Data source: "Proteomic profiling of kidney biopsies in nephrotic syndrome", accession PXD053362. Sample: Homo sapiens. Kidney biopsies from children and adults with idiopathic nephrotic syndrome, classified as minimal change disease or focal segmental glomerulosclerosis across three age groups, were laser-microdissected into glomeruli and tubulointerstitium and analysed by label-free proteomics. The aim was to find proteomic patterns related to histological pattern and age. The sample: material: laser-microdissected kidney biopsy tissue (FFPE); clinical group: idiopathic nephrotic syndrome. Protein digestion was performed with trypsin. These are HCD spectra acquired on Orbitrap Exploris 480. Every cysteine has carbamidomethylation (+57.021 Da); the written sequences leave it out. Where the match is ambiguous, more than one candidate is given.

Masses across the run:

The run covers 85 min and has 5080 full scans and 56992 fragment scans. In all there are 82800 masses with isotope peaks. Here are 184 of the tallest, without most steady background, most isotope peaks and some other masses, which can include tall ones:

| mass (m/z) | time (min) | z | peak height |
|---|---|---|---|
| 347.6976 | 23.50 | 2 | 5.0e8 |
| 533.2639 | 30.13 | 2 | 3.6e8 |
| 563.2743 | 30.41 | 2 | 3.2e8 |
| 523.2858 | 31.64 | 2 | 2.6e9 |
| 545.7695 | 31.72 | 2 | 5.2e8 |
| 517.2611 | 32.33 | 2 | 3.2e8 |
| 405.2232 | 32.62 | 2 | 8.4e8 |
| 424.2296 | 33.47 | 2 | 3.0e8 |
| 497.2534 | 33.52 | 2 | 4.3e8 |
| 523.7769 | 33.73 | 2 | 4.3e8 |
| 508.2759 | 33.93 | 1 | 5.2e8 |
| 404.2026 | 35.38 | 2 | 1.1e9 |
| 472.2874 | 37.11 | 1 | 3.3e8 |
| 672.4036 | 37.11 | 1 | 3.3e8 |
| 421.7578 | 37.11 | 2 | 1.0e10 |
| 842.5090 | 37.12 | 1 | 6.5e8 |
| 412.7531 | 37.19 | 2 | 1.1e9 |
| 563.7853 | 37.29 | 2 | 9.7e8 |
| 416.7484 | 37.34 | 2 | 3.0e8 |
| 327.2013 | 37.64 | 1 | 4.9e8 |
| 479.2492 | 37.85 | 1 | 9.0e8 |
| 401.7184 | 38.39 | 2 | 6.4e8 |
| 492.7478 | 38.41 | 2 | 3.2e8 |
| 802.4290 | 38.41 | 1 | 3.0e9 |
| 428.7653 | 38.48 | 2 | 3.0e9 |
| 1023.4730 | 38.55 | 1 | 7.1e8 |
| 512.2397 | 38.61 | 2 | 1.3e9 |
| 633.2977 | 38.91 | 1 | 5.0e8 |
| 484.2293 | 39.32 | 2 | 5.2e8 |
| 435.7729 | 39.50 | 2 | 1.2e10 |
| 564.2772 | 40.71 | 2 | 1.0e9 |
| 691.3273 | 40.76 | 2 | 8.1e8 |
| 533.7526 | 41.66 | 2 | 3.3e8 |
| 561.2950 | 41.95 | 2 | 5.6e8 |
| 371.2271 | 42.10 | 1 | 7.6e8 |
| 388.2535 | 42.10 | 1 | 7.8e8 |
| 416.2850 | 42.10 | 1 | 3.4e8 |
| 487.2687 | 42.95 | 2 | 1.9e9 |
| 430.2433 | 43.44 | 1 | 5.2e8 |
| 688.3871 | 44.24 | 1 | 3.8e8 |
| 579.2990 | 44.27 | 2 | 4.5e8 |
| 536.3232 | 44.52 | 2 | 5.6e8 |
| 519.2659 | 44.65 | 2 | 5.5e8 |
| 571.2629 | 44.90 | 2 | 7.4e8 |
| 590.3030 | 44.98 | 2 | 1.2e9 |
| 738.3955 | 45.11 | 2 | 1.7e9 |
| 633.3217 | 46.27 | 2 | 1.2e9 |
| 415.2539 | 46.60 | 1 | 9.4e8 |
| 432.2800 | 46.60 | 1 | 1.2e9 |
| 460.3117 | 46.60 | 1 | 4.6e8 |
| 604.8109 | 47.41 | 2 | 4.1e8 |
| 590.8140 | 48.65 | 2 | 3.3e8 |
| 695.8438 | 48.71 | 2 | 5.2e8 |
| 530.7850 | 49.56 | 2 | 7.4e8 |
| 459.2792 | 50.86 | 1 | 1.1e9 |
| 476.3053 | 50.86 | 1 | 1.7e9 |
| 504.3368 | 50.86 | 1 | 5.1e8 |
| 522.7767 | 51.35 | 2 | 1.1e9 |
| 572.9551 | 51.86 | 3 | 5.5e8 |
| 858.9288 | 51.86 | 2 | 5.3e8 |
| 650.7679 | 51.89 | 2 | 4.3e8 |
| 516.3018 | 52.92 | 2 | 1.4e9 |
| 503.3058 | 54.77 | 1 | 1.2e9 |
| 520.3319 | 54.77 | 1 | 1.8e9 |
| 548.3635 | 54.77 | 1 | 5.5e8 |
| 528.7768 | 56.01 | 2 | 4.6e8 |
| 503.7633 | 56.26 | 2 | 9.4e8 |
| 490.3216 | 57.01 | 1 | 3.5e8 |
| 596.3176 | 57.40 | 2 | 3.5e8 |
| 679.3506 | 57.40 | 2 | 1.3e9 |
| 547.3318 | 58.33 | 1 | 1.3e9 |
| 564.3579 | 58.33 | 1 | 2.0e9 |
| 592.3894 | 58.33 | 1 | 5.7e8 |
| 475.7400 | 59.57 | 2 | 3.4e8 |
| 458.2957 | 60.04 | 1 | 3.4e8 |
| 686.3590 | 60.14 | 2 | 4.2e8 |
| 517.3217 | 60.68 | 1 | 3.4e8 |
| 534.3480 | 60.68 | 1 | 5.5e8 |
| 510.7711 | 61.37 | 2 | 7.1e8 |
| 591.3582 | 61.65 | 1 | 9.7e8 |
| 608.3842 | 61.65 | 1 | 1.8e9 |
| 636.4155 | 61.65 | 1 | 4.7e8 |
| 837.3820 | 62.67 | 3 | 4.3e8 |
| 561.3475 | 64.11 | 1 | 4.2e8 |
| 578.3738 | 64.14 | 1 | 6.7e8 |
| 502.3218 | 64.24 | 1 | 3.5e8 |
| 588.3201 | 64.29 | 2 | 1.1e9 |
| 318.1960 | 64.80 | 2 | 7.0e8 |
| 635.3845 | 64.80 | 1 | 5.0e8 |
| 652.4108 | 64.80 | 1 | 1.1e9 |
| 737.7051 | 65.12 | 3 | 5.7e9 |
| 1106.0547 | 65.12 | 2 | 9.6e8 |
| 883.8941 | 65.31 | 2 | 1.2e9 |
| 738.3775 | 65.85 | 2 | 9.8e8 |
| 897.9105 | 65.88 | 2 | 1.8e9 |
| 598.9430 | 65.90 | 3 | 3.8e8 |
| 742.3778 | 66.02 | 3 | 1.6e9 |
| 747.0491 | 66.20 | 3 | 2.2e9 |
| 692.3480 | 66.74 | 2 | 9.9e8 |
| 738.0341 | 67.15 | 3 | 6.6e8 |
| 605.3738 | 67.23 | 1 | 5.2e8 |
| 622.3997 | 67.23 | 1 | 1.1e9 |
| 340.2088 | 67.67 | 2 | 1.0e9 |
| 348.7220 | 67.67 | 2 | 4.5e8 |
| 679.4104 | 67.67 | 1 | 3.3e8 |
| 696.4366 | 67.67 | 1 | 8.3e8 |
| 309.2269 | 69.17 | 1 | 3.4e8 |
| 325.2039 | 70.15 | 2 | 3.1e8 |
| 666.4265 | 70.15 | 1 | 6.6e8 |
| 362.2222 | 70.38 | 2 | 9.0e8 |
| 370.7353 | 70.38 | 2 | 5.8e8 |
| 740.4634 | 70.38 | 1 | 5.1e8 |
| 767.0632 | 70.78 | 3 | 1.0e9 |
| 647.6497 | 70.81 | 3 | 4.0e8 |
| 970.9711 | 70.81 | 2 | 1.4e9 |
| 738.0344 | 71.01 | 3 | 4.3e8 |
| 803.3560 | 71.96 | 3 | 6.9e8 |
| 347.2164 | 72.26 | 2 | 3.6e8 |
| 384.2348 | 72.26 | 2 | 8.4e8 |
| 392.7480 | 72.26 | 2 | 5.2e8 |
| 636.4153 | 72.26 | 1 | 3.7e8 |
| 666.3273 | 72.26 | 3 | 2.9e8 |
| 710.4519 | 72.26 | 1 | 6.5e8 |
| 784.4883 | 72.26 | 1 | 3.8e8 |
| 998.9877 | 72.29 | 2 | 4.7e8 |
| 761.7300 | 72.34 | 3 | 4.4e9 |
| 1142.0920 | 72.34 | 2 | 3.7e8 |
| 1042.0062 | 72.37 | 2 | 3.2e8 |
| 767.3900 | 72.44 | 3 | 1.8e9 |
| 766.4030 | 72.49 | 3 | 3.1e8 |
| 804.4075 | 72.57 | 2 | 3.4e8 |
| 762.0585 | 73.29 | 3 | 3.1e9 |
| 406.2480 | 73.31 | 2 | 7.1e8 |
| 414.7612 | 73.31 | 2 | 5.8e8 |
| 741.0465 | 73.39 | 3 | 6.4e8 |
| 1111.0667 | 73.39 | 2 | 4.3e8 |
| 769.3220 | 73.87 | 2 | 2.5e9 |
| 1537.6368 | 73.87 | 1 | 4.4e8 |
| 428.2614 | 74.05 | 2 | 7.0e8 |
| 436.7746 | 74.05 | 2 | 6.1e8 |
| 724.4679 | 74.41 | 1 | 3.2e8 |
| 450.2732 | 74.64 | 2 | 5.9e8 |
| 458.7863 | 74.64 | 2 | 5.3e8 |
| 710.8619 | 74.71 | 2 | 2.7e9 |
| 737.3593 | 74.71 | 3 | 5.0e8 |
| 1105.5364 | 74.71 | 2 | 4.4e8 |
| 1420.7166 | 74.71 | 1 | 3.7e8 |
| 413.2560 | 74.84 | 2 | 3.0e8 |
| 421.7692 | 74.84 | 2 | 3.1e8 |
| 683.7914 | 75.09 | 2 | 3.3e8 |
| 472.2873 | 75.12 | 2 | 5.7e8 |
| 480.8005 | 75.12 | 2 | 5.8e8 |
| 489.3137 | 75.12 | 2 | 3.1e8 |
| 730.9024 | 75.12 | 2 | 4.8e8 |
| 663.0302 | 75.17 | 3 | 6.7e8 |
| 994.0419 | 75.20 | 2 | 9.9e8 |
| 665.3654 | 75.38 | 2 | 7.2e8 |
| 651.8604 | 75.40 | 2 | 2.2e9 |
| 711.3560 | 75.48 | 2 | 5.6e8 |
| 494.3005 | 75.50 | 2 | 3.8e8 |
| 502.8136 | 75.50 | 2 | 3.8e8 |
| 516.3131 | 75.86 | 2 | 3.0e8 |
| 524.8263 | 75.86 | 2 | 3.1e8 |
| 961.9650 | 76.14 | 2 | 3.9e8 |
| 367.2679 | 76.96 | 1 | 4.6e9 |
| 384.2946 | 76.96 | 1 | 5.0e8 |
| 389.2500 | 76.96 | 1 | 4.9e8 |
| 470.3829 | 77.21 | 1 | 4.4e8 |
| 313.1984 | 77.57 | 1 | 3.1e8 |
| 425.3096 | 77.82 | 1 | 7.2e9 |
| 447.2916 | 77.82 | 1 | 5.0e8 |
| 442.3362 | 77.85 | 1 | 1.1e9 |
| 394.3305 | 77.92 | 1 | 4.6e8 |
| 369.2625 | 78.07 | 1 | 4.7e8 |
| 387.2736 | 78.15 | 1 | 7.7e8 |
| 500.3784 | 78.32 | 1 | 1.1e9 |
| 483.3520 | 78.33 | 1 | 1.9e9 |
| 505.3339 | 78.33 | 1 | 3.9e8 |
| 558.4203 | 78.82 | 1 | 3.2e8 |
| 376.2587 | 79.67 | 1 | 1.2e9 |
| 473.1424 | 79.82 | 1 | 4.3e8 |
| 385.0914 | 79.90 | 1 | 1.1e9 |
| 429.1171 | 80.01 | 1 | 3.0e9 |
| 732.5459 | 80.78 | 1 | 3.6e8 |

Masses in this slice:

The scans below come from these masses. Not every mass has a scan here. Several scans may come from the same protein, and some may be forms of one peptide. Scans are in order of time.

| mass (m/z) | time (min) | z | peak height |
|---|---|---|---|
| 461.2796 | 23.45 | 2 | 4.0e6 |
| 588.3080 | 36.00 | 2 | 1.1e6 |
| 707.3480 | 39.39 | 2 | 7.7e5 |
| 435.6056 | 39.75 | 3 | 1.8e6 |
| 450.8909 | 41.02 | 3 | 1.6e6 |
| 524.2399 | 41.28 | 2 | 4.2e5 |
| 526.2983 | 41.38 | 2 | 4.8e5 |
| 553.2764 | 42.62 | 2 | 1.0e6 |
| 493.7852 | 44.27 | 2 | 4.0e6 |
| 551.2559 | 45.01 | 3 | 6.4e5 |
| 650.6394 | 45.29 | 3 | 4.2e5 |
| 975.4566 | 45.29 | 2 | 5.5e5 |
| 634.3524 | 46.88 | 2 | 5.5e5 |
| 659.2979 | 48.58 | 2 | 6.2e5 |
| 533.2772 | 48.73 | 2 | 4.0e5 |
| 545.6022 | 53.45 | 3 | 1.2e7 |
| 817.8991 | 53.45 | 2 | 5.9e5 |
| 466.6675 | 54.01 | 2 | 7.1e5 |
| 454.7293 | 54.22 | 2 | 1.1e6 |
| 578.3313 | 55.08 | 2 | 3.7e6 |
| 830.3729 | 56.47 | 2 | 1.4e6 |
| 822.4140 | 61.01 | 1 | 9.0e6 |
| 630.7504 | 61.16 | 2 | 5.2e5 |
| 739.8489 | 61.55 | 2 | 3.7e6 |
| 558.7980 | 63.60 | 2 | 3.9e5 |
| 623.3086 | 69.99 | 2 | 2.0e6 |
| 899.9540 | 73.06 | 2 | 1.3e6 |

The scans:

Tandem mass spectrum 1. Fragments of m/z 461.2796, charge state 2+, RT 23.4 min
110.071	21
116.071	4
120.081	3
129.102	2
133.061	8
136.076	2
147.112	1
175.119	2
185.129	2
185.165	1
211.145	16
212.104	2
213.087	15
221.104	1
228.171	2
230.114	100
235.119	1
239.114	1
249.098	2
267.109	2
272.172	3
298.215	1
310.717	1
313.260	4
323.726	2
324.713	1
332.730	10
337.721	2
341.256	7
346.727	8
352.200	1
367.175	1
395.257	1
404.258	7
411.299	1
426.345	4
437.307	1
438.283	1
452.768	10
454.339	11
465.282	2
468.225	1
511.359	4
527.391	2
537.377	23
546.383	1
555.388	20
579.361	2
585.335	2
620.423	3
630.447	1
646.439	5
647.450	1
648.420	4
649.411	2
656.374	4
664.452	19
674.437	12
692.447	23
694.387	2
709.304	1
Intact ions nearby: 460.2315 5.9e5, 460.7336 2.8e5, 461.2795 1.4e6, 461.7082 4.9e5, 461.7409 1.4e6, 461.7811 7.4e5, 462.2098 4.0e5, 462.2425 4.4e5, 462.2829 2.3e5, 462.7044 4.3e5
Likeliest peptide: QTIKYIR
ID confidence: 60%
Lower-ranked matches: another sequence or form (40%)
Interpreted peaks: 230.114 (b2), 692.447 (y5), 213.087 (b2-17), 452.768 (prec-17^2), 346.727 (y5^2), 136.076 (immonium Y), 175.119 (y1), 212.104 (b2-18), 579.361 (y4)

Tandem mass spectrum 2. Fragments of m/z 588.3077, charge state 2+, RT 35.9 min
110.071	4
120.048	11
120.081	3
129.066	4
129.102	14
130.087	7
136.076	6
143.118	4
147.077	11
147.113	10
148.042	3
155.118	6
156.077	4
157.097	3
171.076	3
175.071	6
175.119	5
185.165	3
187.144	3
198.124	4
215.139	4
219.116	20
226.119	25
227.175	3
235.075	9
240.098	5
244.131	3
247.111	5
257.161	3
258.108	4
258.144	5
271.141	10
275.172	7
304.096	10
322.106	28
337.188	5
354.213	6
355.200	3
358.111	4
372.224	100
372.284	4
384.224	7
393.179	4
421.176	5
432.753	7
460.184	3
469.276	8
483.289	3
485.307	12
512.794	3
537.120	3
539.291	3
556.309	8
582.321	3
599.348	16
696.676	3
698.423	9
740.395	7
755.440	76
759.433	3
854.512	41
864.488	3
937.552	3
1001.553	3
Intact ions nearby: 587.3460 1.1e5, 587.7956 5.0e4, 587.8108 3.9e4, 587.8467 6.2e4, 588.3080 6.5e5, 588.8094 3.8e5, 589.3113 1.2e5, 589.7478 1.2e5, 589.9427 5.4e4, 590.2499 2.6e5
Likeliest peptide: SSM(+15.99)VGVNLPQK
ID confidence: 99%
Lower-ranked matches: nothing close
From: Phosphoglycerate kinase 1 (PGK1, P00558)
Interpreted peaks: 372.224 (y3), 755.440 (y7), 854.512 (y8), 322.106 (b3), 226.119 (int. PQ), 219.116 (int. M(+15.99)V-28), 599.348 (y5), 129.102 (y1-18), 485.307 (y4), 147.077 (a2), 304.096 (b3-18), 271.141 (int. GVN), 147.113 (y1), 698.423 (y6), 235.075 (int. SM(+15.99)), 556.309 (prec-64^2), 384.224 (int. GVNL), 130.087 (y1-17), 275.172 (y2), 740.395 (b8-64), 175.071 (b2), 354.213 (y3-18), 258.144 (y2-17), 247.111 (int. M(+15.99)V), 421.176 (b4), 198.124 (int. PQ-28), 393.179 (a4), 258.108 (b3-64), 257.161 (y2-18), 157.097 (int. VG), 460.184 (b5-18), 937.552 (y9-64), 582.321 (y5-17), 1001.553 (y9), 355.200 (y3-17)

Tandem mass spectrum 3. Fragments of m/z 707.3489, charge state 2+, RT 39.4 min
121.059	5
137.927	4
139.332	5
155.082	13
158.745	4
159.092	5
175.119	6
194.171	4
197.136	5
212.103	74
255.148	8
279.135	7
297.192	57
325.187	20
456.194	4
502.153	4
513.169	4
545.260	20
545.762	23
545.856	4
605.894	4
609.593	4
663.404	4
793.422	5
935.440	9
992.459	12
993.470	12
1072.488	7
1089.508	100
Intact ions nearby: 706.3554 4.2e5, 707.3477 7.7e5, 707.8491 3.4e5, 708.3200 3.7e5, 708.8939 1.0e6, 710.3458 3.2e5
Likeliest peptide: PGGLPGSSCNLGAAR
ID confidence: 90%
Lower-ranked matches: nothing close
From: V-type proton ATPase subunit B, kidney isoform (ATP6V1B1, P15313)
Interpreted peaks: 1089.508 (y11), 212.103 (b3), 297.192 (a4), 545.762 (y11^2 13C), 545.260 (y11^2), 325.187 (b4), 155.082 (b2), 993.470 (y10 13C), 992.459 (y10), 935.440 (y9), 1072.488 (y11-17), 175.119 (y1)

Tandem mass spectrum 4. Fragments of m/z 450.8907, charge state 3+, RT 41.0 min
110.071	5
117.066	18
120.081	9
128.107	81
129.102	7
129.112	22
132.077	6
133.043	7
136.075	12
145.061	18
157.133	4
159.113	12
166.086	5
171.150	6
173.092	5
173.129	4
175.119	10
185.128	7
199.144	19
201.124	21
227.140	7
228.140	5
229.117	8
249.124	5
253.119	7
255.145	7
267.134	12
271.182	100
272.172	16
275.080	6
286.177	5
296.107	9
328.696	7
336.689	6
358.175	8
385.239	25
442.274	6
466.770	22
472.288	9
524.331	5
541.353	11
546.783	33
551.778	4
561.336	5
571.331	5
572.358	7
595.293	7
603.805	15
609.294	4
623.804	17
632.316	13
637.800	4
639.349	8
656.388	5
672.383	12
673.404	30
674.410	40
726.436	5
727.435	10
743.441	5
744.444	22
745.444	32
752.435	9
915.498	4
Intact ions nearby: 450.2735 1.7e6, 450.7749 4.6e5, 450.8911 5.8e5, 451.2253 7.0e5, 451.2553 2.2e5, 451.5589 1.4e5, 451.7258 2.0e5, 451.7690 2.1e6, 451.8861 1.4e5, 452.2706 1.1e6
Likeliest peptide: SGNCYLDIRPR
ID confidence: 99%
Lower-ranked matches: nothing close
From: Fibrillin-1 (FBN1, P35555)
Interpreted peaks: 271.182 (y4^2), 546.783 (y8^2), 385.239 (y6^2), 129.112 (immonium R), 466.770 (y7^2), 201.124 (int. LD-28), 117.066 (a2), 145.061 (b2), 623.804 (y10-17^2), 272.172 (y2), 603.805 (y9^2), 632.316 (y10^2), 136.075 (immonium Y), 541.353 (y4), 175.119 (y1), 752.435 (y6-17), 229.117 (int. LD), 133.043 (immonium C(cam)), 595.293 (y9-17^2), 328.696 (y5^2), 255.145 (y2-17), 275.080 (int. NC), 524.331 (y4-17), 656.388 (y5), 915.498 (y7-17)

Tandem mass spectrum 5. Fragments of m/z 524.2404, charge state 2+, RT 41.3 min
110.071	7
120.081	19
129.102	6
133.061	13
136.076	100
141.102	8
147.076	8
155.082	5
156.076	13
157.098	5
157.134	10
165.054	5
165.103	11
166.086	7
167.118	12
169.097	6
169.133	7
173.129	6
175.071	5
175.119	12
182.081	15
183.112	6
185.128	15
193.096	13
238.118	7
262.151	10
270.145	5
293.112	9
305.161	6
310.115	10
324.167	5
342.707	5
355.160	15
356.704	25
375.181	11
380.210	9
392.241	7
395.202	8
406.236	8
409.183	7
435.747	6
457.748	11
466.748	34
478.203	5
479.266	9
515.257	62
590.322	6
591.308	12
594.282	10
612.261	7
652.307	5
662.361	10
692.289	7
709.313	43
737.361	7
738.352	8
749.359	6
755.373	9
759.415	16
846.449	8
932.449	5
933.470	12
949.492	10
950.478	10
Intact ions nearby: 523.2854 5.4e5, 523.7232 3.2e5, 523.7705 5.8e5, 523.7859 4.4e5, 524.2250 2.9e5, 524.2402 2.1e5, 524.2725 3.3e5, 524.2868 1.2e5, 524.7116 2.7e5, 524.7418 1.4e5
Likeliest peptide: DGHVSLQEY
ID confidence: 75%
Lower-ranked matches: another sequence or form (25%)
From: Spectrin alpha chain, non-erythrocytic 1 (SPTAN1, Q13813), if the peptide is right
Interpreted peaks: 136.076 (immonium Y), 182.081 (y1), 310.115 (b3), 293.112 (y2-18), 409.183 (b4), 110.071 (immonium H), 737.361 (b7), 478.203 (b5-18), 932.449 (y8), 324.167 (int. HVS)

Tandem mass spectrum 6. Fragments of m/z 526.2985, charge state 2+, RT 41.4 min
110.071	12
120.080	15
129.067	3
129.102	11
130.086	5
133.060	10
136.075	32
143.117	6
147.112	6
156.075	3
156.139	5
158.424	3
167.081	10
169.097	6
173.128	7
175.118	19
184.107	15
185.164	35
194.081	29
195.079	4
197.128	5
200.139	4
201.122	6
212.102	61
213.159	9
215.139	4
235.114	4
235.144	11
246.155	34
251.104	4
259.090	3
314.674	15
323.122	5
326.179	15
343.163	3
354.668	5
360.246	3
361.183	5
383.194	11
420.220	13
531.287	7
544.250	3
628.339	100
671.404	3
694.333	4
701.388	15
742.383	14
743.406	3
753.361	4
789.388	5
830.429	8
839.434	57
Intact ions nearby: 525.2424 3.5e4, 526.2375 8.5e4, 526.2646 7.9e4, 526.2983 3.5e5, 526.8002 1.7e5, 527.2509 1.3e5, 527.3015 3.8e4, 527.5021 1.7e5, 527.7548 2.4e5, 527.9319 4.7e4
Likeliest peptide: VLPNPGLDAR
ID confidence: 99%
Lower-ranked matches: nothing close
From: Sodium-dependent neutral amino acid transporter B(0)AT1 (SLC6A19, Q695T7)
Interpreted peaks: 628.339 (y6), 212.102 (int. PN), 839.434 (y8), 185.164 (a2), 246.155 (y2), 175.118 (y1), 184.107 (int. PN-28), 314.674 (y6^2), 742.383 (y7), 420.220 (y8^2), 383.194 (int. PGLD), 213.159 (b2), 531.287 (y5), 361.183 (y3)

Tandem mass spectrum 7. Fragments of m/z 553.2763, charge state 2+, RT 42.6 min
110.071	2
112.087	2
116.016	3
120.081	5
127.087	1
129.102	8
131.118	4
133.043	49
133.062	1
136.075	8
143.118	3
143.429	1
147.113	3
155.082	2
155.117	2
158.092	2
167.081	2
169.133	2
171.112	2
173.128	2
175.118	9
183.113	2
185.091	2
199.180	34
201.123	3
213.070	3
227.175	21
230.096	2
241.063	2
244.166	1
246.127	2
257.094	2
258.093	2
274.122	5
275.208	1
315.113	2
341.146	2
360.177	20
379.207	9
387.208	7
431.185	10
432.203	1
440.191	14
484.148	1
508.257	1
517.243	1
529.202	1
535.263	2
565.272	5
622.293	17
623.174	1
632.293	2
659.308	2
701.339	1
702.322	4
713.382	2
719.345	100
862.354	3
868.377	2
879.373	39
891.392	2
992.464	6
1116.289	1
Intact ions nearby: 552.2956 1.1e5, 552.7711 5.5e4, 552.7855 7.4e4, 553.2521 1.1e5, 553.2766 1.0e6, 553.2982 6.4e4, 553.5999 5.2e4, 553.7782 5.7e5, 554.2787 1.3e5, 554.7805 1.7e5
Likeliest peptide: ILCPGGEGFR
ID confidence: 99%
Lower-ranked matches: nothing close
From: Fibrillin-1 (FBN1, P35555)
Interpreted peaks: 719.345 (y7), 133.043 (immonium C(cam)), 879.373 (y8), 199.180 (a2), 227.175 (b2), 360.177 (y7^2), 622.293 (y6), 440.191 (y8^2), 431.185 (y8-18^2), 175.118 (y1), 379.207 (y3), 387.208 (b3), 992.464 (y9), 120.081 (immonium F), 274.122 (int. LC), 565.272 (y5), 702.322 (y7-17), 862.354 (y8-17), 341.146 (int. PGGE), 246.127 (int. LC-28), 155.082 (int. PG), 158.092 (y1-17), 112.087 (immonium R-17), 315.113 (int. CPG), 127.087 (int. PG-28), 701.339 (y7-18)

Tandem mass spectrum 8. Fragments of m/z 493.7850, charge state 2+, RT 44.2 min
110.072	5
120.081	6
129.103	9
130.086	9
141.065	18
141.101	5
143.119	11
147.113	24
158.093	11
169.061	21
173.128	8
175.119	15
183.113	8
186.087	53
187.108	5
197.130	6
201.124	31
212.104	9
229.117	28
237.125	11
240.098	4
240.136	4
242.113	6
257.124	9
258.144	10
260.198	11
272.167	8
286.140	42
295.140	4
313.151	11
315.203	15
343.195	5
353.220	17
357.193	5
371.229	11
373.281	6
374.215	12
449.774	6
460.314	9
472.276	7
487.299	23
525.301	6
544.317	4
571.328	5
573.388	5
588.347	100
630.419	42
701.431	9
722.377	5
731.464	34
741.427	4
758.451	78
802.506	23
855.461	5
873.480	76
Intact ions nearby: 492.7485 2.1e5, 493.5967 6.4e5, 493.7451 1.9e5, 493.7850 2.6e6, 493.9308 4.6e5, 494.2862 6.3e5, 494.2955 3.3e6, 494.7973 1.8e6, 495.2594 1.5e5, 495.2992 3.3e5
Likeliest peptide: IDGITIQAR
ID confidence: 99%
Lower-ranked matches: nothing close
From: Spectrin alpha chain, non-erythrocytic 1 (SPTAN1, Q13813)
Interpreted peaks: 588.347 (y5), 758.451 (y7), 873.480 (y8), 286.140 (b3), 201.124 (a2), 229.117 (b2), 487.299 (y4), 175.119 (y1), 374.215 (y3), 158.093 (y1-17), 258.144 (a3), 701.431 (y6), 343.195 (int. TIQ), 855.461 (y8-18)
Likely also present: ANATGISLIK, charge 2, m/z 494.30; its peaks: 147.113 (y1), 186.087 (b2), 257.124 (b3), 260.198 (y2), 373.281 (y3), 460.314 (y4), 630.419 (y6), 731.464 (y7), 802.506 (y8)

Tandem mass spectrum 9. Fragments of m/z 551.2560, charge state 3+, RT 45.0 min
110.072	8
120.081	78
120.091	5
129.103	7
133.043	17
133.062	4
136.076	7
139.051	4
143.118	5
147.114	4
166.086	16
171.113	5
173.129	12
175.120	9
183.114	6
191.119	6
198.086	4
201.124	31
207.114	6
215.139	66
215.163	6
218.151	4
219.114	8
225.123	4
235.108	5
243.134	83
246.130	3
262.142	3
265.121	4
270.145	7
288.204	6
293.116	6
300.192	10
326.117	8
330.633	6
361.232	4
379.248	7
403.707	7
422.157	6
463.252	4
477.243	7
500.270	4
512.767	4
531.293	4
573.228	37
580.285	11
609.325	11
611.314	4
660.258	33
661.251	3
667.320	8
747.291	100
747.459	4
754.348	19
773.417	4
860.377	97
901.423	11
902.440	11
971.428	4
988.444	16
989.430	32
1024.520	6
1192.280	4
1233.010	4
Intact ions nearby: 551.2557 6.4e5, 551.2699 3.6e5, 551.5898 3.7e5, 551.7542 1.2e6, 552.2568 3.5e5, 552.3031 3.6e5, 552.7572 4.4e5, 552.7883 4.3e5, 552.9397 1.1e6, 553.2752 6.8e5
Likeliest peptide: KLHPTDNFAQSSCF
ID confidence: 85%
Lower-ranked matches: another sequence or form (15%)
From: Phenazine biosynthesis-like domain-containing protein (PBLD, P30039)
Interpreted peaks: 120.081 (immonium F), 133.043 (immonium C(cam)), 166.086 (y1), 110.072 (immonium H), 326.117 (y2), 379.248 (b3), 477.243 (b8^2), 403.707 (b7^2), 1024.520 (b9), 611.314 (b11-18^2), 512.767 (b9^2), 361.232 (b3-18)

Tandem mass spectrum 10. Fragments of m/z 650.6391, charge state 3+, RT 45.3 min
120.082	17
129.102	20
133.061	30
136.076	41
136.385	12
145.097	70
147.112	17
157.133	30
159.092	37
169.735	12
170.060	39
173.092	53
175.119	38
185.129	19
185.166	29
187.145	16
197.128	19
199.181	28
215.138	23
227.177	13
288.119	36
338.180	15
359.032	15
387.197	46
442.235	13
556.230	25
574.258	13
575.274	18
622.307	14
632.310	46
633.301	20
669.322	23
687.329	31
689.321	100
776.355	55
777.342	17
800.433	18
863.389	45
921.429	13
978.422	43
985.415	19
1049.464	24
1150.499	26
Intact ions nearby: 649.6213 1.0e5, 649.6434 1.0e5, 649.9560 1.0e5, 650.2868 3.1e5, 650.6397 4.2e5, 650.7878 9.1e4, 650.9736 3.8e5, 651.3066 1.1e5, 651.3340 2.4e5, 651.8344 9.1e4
Likeliest peptide: TADGTQLLTADSSGGSTPDR
ID confidence: 99%
Lower-ranked matches: nothing close
From: Sushi domain-containing protein 2 (SUSD2, Q9UGT4)
Interpreted peaks: 689.321 (y7), 145.097 (a2), 776.355 (y8), 173.092 (b2), 632.310 (y6), 387.197 (y3), 863.389 (y9), 978.422 (y10), 175.119 (y1), 288.119 (b3), 687.329 (b7), 199.181 (int. LL-28), 1150.499 (y12), 556.230 (b6-18), 1049.464 (y11), 215.138 (int. LT), 669.322 (b7-18), 197.128 (int. LT-18), 575.274 (y5), 187.145 (int. LT-28), 227.177 (int. LL), 574.258 (b6)

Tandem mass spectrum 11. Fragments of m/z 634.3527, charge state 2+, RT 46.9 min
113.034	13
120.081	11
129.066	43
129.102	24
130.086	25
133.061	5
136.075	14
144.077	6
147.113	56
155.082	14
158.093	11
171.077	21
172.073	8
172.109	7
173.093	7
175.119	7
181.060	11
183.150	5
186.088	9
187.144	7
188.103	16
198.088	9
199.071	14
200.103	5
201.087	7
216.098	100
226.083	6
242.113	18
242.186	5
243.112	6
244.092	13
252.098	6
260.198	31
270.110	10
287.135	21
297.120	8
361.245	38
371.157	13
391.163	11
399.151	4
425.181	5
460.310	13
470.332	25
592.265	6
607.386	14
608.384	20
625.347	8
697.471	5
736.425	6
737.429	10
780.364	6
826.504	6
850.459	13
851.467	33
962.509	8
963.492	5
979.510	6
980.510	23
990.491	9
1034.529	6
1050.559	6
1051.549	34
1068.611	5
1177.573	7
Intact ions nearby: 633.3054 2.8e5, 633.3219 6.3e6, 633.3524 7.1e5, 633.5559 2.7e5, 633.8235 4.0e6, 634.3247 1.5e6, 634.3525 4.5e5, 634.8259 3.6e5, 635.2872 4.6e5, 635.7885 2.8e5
Likeliest peptide: QANQENLPILK
ID confidence: 99%
Lower-ranked matches: nothing close
From: Sodium/potassium-transporting ATPase subunit alpha-1 (ATP1A1, P05023)
Interpreted peaks: 147.113 (y1), 260.198 (y2), 470.332 (y4), 130.086 (y1-17), 129.102 (y1-18), 625.347 (prec-18^2), 297.120 (b3-17), 172.109 (a2), 780.364 (b7-18), 826.504 (y7), 425.181 (b4-17), 242.186 (y2-18), 1068.611 (y9), 200.103 (b2)

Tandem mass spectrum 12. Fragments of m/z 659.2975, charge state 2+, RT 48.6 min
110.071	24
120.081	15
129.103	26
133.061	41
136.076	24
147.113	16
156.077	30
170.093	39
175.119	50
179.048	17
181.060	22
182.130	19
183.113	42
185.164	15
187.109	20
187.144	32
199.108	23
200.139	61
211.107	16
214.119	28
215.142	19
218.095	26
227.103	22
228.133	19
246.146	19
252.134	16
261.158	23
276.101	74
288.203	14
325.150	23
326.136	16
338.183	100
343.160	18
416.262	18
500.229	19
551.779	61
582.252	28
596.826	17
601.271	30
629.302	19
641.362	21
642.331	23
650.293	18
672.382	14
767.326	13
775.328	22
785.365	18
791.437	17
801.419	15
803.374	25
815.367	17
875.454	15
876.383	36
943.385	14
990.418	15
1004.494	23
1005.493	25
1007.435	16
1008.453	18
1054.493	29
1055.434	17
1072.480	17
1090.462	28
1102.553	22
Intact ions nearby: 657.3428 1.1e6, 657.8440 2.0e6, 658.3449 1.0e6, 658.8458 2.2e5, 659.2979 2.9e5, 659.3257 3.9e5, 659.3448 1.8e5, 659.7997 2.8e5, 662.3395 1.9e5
Likeliest peptide: QVDVTSFAGHPC
ID confidence: 98%
Lower-ranked matches: nothing close
From: Agrin (AGRN, O00468)
Interpreted peaks: 276.101 (y2), 200.139 (a2), 876.383 (y8), 1090.462 (y10), 110.071 (immonium H), 325.150 (b3-18), 775.328 (y7), 228.133 (b2), 343.160 (b3), 650.293 (prec-18^2), 179.048 (y1), 211.107 (b2-17), 326.136 (b3-17), 120.081 (immonium F)

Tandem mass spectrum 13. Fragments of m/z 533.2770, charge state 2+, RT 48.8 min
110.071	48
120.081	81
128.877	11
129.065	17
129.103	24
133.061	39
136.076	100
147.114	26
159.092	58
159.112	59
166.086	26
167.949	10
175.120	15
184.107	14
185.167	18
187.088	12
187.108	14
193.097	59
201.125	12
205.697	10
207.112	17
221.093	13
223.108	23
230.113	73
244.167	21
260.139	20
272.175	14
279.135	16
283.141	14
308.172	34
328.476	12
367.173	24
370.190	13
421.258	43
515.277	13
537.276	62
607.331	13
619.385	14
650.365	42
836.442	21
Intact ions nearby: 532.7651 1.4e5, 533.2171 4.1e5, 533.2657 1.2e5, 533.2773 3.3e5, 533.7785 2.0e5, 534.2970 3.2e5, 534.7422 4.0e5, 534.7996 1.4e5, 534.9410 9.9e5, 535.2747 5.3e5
Likeliest peptide: AGTWLAVHPN
ID confidence: 99%
Lower-ranked matches: nothing close
From: Sushi domain-containing protein 2 (SUSD2, Q9UGT4)
Interpreted peaks: 230.113 (b3), 537.276 (y5), 159.092 (immonium W), 110.071 (immonium H), 421.258 (int. LAVH), 650.365 (y6), 133.061 (y1), 308.172 (int. AVH), 367.173 (y3), 836.442 (b8), 129.065 (b2)

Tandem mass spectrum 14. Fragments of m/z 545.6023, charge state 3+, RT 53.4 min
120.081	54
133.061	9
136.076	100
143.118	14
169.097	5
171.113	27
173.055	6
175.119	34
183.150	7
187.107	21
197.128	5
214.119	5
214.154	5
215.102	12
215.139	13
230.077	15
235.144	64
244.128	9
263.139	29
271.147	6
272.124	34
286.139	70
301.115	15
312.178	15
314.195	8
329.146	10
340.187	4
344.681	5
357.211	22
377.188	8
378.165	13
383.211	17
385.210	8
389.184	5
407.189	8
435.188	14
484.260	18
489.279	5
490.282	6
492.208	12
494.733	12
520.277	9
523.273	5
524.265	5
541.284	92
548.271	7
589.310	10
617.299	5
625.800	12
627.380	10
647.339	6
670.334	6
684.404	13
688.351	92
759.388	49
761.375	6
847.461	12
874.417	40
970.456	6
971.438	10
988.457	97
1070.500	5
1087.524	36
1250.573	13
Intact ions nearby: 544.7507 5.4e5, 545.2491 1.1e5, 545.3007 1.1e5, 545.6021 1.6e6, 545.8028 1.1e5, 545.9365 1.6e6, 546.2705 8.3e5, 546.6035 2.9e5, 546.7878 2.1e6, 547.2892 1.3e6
Likeliest peptide: LGDVYVNDAFGTAHR
ID confidence: 99%
Lower-ranked matches: nothing close
From: Phosphoglycerate kinase 1 (PGK1, P00558) (or a close relative)
Interpreted peaks: 136.076 (immonium Y), 988.457 (y9), 688.351 (y6), 541.284 (y5), 286.139 (b3), 235.144 (int. VY-28), 120.081 (immonium F), 759.388 (y7), 874.417 (y8), 1087.524 (y10), 175.119 (y1), 272.124 (int. GDV), 263.139 (int. VY), 171.113 (b2), 357.211 (a4), 187.107 (int. DV-28), 484.260 (y4), 383.211 (y3), 230.077 (int. ND), 301.115 (int. NDA), 312.178 (y2), 143.118 (a2), 435.188 (int. GDVY), 378.165 (int. DVY), 492.208 (int. YVND), 215.102 (int. DV), 625.800 (y11^2), 494.733 (y9^2), 329.146 (int. VND), 971.438 (y9-17), 520.277 (a5), 385.210 (b4), 548.271 (b5), 970.456 (y9-18), 271.147 (y5^2), 647.339 (b6), 173.055 (int. GD), 670.334 (y6-18), 761.375 (b7), 214.119 (int. VN), 344.681 (y6^2), 523.273 (y5-18), 1070.500 (y10-17)

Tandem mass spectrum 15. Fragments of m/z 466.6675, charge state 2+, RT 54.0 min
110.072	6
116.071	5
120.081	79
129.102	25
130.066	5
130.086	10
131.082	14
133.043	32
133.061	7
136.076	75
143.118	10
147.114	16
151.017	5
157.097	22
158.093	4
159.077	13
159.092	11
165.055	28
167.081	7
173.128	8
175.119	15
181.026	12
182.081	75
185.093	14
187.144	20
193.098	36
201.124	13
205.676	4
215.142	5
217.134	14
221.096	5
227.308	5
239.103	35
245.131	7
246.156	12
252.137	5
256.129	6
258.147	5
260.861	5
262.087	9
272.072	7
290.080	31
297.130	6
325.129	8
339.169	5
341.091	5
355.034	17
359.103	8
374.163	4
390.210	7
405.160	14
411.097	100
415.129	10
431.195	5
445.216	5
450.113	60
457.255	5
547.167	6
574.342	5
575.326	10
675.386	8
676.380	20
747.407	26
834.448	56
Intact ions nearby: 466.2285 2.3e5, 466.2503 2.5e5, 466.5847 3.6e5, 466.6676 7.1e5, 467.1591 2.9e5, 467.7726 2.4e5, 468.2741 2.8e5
Likeliest peptide: CECPFGY
ID confidence: 95%
Lower-ranked matches: nothing close
From: Fibrillin-1 (FBN1, P35555) (or a close relative)
Interpreted peaks: 120.081 (immonium F), 182.081 (y1), 136.076 (immonium Y), 450.113 (b3), 239.103 (y2), 133.043 (a1), 290.080 (b2), 405.160 (int. CPF), 262.087 (a2), 272.072 (b2-18), 547.167 (b4)

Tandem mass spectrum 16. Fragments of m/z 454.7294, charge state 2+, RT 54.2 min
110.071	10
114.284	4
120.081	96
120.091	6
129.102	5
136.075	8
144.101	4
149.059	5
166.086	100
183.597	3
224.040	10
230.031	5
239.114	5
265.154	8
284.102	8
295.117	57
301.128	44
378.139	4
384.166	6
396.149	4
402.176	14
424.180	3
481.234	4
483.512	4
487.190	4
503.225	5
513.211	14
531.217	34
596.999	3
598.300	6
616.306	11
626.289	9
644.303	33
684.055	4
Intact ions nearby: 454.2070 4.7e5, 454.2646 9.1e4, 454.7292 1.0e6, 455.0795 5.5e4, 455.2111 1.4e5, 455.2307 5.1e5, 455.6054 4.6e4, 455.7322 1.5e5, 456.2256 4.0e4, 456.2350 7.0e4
Likeliest peptide: YHTEIVF
ID confidence: 98%
Lower-ranked matches: nothing close
From: Sodium/potassium-transporting ATPase subunit alpha-1 (ATP1A1, P05023)
Interpreted peaks: 166.086 (y1), 120.081 (immonium F), 301.128 (b2), 531.217 (b4), 644.303 (b5), 402.176 (b3), 513.211 (b4-18), 616.306 (a5), 110.071 (immonium H), 626.289 (b5-18), 265.154 (y2), 136.075 (immonium Y), 384.166 (b3-18), 239.114 (int. HT), 503.225 (a4)

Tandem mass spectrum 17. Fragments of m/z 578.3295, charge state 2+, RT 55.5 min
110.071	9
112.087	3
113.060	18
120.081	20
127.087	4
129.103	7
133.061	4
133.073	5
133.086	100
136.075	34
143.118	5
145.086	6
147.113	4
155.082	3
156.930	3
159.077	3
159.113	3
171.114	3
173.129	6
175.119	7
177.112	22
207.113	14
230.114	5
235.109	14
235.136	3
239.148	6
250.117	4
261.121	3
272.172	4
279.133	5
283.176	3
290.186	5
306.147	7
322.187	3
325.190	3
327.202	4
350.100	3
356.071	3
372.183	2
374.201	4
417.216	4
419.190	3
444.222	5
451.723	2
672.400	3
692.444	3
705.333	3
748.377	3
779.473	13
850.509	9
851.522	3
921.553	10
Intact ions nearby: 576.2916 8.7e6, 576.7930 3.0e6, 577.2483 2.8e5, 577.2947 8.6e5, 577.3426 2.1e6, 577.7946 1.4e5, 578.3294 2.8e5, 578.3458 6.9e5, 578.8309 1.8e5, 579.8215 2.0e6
Likeliest peptide: YAAASLPPLPR
ID confidence: 99%
Lower-ranked matches: nothing close
From: HCLS1-binding protein 3 (HS1BP3, Q53T59)
Interpreted peaks: 136.075 (immonium Y), 235.109 (b2), 207.113 (a2), 779.473 (y7), 921.553 (y9), 850.509 (y8), 175.119 (y1), 306.147 (b3), 290.186 (y5^2), 230.114 (int. AAS), 272.172 (y2), 692.444 (y6), 112.087 (immonium R-17)

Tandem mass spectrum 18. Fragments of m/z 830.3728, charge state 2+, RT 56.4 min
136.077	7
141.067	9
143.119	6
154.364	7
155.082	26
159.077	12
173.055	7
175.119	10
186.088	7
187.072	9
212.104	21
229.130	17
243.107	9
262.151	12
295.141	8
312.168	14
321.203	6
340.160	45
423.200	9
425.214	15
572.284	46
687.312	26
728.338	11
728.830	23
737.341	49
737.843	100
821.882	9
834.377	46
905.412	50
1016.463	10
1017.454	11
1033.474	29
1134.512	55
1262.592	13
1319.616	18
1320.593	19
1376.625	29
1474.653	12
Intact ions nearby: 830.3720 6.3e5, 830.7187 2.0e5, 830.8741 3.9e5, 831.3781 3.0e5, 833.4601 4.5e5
Likeliest peptide: GEPGGQTQAFDFYSR
ID confidence: 99%
Lower-ranked matches: nothing close
From: Phenazine biosynthesis-like domain-containing protein (PBLD, P30039)
Interpreted peaks: 1134.512 (y9), 905.412 (y7), 737.341 (y13^2), 834.377 (y6), 572.284 (y4), 340.160 (int. PGGQ), 1033.474 (y8), 1376.625 (y12), 155.082 (int. PG), 687.312 (y5), 728.830 (y13-17^2), 212.104 (int. PGG), 1319.616 (y11), 425.214 (y3), 1262.592 (y10), 159.077 (a2), 262.151 (y2), 728.338 (y13-18^2), 175.119 (y1), 243.107 (int. GGQ), 187.072 (b2), 186.088 (int. GQ), 136.077 (immonium Y)

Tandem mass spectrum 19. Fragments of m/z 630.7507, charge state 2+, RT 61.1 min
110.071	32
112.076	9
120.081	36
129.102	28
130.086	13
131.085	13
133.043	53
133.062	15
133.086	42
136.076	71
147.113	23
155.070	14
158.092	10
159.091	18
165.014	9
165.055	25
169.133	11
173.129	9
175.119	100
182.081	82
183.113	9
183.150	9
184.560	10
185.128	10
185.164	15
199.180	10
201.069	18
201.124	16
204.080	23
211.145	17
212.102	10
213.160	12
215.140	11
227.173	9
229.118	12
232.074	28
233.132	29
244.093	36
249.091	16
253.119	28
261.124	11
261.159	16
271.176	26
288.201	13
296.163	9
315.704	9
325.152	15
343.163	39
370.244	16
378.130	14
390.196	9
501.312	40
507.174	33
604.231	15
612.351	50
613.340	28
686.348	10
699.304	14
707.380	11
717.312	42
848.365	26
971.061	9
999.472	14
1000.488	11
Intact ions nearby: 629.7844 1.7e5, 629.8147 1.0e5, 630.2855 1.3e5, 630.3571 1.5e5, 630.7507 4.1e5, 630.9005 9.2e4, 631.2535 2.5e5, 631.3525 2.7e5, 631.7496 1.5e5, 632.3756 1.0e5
Likeliest peptide: M(+15.99)TEEPLMCAY
ID confidence: 99%
Lower-ranked matches: nothing close
From: Medium-chain specific acyl-CoA dehydrogenase, mitochondrial (ACADM, P11310)
Interpreted peaks: 182.081 (y1), 136.076 (immonium Y), 133.043 (immonium C(cam)), 717.312 (b6), 507.174 (b4), 253.119 (y2), 848.365 (b7), 249.091 (b2), 604.231 (b5), 699.304 (b6-18), 378.130 (b3)

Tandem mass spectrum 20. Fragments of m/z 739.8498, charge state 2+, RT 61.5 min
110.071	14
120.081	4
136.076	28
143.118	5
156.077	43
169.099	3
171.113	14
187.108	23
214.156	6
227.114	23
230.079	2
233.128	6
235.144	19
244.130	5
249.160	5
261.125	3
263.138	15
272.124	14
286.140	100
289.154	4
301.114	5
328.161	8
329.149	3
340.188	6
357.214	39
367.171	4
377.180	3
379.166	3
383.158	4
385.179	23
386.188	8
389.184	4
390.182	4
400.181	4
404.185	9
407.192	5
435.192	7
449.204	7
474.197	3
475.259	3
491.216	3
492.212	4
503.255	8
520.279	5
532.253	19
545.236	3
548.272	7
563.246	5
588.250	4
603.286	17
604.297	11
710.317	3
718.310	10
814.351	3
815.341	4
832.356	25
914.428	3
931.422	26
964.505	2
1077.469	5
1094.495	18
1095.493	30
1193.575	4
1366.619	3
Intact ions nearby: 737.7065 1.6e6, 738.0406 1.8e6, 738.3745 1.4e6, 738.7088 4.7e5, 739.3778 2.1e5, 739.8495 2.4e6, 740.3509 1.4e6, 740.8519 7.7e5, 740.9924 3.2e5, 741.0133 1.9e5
Relative to scan 14, the neutral mass is about 156.10 Da lighter. Recurring here: scan 14's b2, b3 and b5. Shifted by that mass: that scan's y2 to 156.077 (y1 here), y3 to 227.114 (y2 here), y4 to 328.161 (y3 here), y5 to 385.179 (y4 here), y6 to 532.253 (y5 here).
Likeliest peptide: LGDVYVNDAFGTAH
ID confidence: 99%
Lower-ranked matches: nothing close
From: Phosphoglycerate kinase 1 (PGK1, P00558) (or a close relative)
Interpreted peaks: 286.140 (b3), 156.077 (y1), 136.076 (immonium Y), 931.422 (y9), 832.356 (y8), 227.114 (y2), 385.179 (y4), 532.253 (y5), 235.144 (int. VY-28), 1094.495 (b10), 603.286 (y6), 263.138 (int. VY), 272.124 (int. GDV), 171.113 (b2), 110.071 (immonium H), 718.310 (y7), 328.161 (y3), 548.272 (b5), 301.114 (int. NDA), 520.279 (a5), 143.118 (a2), 1077.469 (b10-17), 120.081 (immonium F), 367.171 (y4-18), 1193.575 (y11), 815.341 (y8-17), 400.181 (int. VNDA), 814.351 (y8-18), 377.180 (int. YVN), 230.079 (int. ND)

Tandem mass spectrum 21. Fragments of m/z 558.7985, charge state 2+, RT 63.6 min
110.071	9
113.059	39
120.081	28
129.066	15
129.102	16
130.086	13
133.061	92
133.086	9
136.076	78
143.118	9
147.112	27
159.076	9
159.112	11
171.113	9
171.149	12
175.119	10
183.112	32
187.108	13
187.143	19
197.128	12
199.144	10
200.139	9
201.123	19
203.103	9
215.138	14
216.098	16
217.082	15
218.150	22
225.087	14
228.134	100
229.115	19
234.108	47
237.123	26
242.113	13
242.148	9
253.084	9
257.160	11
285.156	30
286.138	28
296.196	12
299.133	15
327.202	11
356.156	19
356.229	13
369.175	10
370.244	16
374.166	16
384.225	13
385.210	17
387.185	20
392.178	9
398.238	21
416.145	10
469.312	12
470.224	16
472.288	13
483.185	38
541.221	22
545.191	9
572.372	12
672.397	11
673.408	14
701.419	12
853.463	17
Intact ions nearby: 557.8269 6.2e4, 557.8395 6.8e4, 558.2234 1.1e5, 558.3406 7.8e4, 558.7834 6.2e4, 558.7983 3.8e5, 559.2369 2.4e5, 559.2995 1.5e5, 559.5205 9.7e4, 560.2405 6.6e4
Likeliest peptide: GAVVGIDLGTTN
ID confidence: 99%
Lower-ranked matches: nothing close
From: Stress-70 protein, mitochondrial (HSPA9, P38646)
Interpreted peaks: 228.134 (b3), 133.061 (y1), 234.108 (y2), 286.138 (int. GID), 387.185 (int. DLGT), 385.210 (int. VGID), 216.098 (y2-18), 374.166 (y4-18), 217.082 (y2-17), 129.066 (b2), 356.229 (a5), 384.225 (b5), 327.202 (b4), 392.178 (y4), 200.139 (a3)

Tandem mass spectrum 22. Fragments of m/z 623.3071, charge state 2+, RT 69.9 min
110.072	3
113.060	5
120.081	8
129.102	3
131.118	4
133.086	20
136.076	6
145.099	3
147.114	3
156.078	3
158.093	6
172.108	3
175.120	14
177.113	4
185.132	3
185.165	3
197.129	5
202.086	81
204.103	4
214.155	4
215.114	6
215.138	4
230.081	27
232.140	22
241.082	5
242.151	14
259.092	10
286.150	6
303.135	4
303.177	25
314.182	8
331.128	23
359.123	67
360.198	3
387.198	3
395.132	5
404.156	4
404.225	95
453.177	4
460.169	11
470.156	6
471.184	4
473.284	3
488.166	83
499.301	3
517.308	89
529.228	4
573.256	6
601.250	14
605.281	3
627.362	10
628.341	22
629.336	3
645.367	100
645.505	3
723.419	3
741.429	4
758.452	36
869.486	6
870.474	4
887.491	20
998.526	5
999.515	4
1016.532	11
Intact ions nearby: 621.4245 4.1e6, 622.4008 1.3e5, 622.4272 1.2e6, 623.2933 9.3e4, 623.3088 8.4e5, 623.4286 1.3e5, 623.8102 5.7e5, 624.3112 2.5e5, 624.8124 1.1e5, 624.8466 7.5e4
Likeliest peptide: EDGGELQQTLR
ID confidence: 60%
Lower-ranked matches: another sequence or form (40%)
Interpreted peaks: 645.367 (y5), 517.308 (y4), 488.166 (b5), 359.123 (b4), 758.452 (y6), 331.128 (a4), 628.341 (y5-17), 887.491 (y7), 175.120 (y1), 242.151 (int. LQ), 601.250 (b6), 460.169 (a5), 627.362 (y5-18), 314.182 (y5-18^2), 573.256 (a6), 158.093 (y1-17), 869.486 (y7-18), 470.156 (b5-18), 197.129 (int. TL-18), 741.429 (y6-17), 215.138 (int. TL), 870.474 (y7-17), 214.155 (int. LQ-28), 499.301 (y4-18)

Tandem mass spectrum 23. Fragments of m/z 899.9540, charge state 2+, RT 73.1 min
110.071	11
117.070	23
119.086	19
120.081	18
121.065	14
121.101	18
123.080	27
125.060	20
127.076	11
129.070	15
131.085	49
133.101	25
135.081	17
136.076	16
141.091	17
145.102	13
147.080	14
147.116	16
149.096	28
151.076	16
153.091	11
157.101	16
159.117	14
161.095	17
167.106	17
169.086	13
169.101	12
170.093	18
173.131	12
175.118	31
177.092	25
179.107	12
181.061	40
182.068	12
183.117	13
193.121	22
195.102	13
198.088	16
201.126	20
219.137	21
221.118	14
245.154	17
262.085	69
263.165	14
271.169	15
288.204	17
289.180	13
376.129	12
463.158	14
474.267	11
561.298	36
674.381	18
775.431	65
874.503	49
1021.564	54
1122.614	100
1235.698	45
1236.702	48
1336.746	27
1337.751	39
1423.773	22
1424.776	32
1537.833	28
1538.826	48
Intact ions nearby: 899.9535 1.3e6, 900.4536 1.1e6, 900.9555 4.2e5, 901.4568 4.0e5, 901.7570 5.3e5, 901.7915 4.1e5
Likeliest peptide: NM(+15.99)NSTLTFVTLSGELR
ID confidence: 99%
Lower-ranked matches: nothing close
From: Phenazine biosynthesis-like domain-containing protein (PBLD, P30039)
Interpreted peaks: 1122.614 (y10), 262.085 (b2), 775.431 (y7), 1021.564 (y9), 874.503 (y8), 1538.826 (y14 13C), 1236.702 (y11 13C), 1235.698 (y11), 1337.751 (y12 13C), 561.298 (y5), 1424.776 (y13 13C), 175.118 (y1), 1537.833 (y14), 1336.746 (y12), 1423.773 (y13), 674.381 (y6), 120.081 (immonium F), 288.204 (y2), 198.088 (b2-64), 463.158 (b4), 376.129 (b3), 474.267 (y4)

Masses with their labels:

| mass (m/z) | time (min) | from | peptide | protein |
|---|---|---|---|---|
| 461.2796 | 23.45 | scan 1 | QTIKYIR (uncertain) | - |
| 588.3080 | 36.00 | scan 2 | SSM(+15.99)VGVNLPQK | PGK1 |
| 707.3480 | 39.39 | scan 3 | PGGLPGSSCNLGAAR | ATP6V1B1 |
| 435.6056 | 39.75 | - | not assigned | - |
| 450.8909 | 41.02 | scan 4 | SGNCYLDIRPR | FBN1 |
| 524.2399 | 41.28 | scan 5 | DGHVSLQEY (uncertain) | SPTAN1, if the peptide is right |
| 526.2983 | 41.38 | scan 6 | VLPNPGLDAR | SLC6A19 |
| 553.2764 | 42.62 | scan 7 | ILCPGGEGFR | FBN1 |
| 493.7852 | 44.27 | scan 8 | IDGITIQAR | SPTAN1 |
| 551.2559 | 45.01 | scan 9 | KLHPTDNFAQSSCF | PBLD |
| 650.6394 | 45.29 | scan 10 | TADGTQLLTADSSGGSTPDR | SUSD2 |
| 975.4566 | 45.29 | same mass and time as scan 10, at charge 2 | TADGTQLLTADSSGGSTPDR | SUSD2 |
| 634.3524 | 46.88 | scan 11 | QANQENLPILK | ATP1A1 |
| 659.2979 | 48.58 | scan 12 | QVDVTSFAGHPC | AGRN |
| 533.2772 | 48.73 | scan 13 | AGTWLAVHPN | SUSD2 |
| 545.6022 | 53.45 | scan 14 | LGDVYVNDAFGTAHR | PGK1 (or a close relative) |
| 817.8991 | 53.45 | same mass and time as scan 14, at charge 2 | LGDVYVNDAFGTAHR | PGK1 (or a close relative) |
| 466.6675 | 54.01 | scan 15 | CECPFGY | FBN1 (or a close relative) |
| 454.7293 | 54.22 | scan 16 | YHTEIVF | ATP1A1 |
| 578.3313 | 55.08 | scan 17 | YAAASLPPLPR | HS1BP3 |
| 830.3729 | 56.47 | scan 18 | GEPGGQTQAFDFYSR | PBLD |
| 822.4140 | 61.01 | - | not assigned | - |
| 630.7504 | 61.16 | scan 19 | M(+15.99)TEEPLMCAY | ACADM |
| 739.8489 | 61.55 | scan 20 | LGDVYVNDAFGTAH | PGK1 (or a close relative) |
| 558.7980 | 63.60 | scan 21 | GAVVGIDLGTTN | HSPA9 |
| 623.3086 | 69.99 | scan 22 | EDGGELQQTLR (uncertain) | - |
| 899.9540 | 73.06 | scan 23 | NM(+15.99)NSTLTFVTLSGELR | PBLD |

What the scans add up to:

- Scans 2, 14 and 20: 3 peptides of Phosphoglycerate kinase 1 (PGK1, P00558). These scans cover residues 157-171 and 174-184 of its 417 residues. 2 of the peptides could also come from a close relative.
- Scans 4, 7 and 15: 3 peptides of Fibrillin-1 (FBN1, P35555). These scans cover residues 1531-1541, 1587-1596 and 2151-2157 of its 2871 residues. 1 of the peptides could also come from a close relative.
- Scans 9, 18 and 23: 3 peptides of Phenazine biosynthesis-like domain-containing protein (PBLD, P30039). These scans cover residues 52-65, 96-111 and 202-216 of its 288 residues.
- Scans 10 and 13: 2 peptides of Sushi domain-containing protein 2 (SUSD2, Q9UGT4). These scans cover residues 141-150 and 369-388 of its 822 residues.
- Scans 11 and 16: 2 peptides of Sodium/potassium-transporting ATPase subunit alpha-1 (ATP1A1, P05023). These scans cover residues 434-444 and 684-690 of its 1023 residues.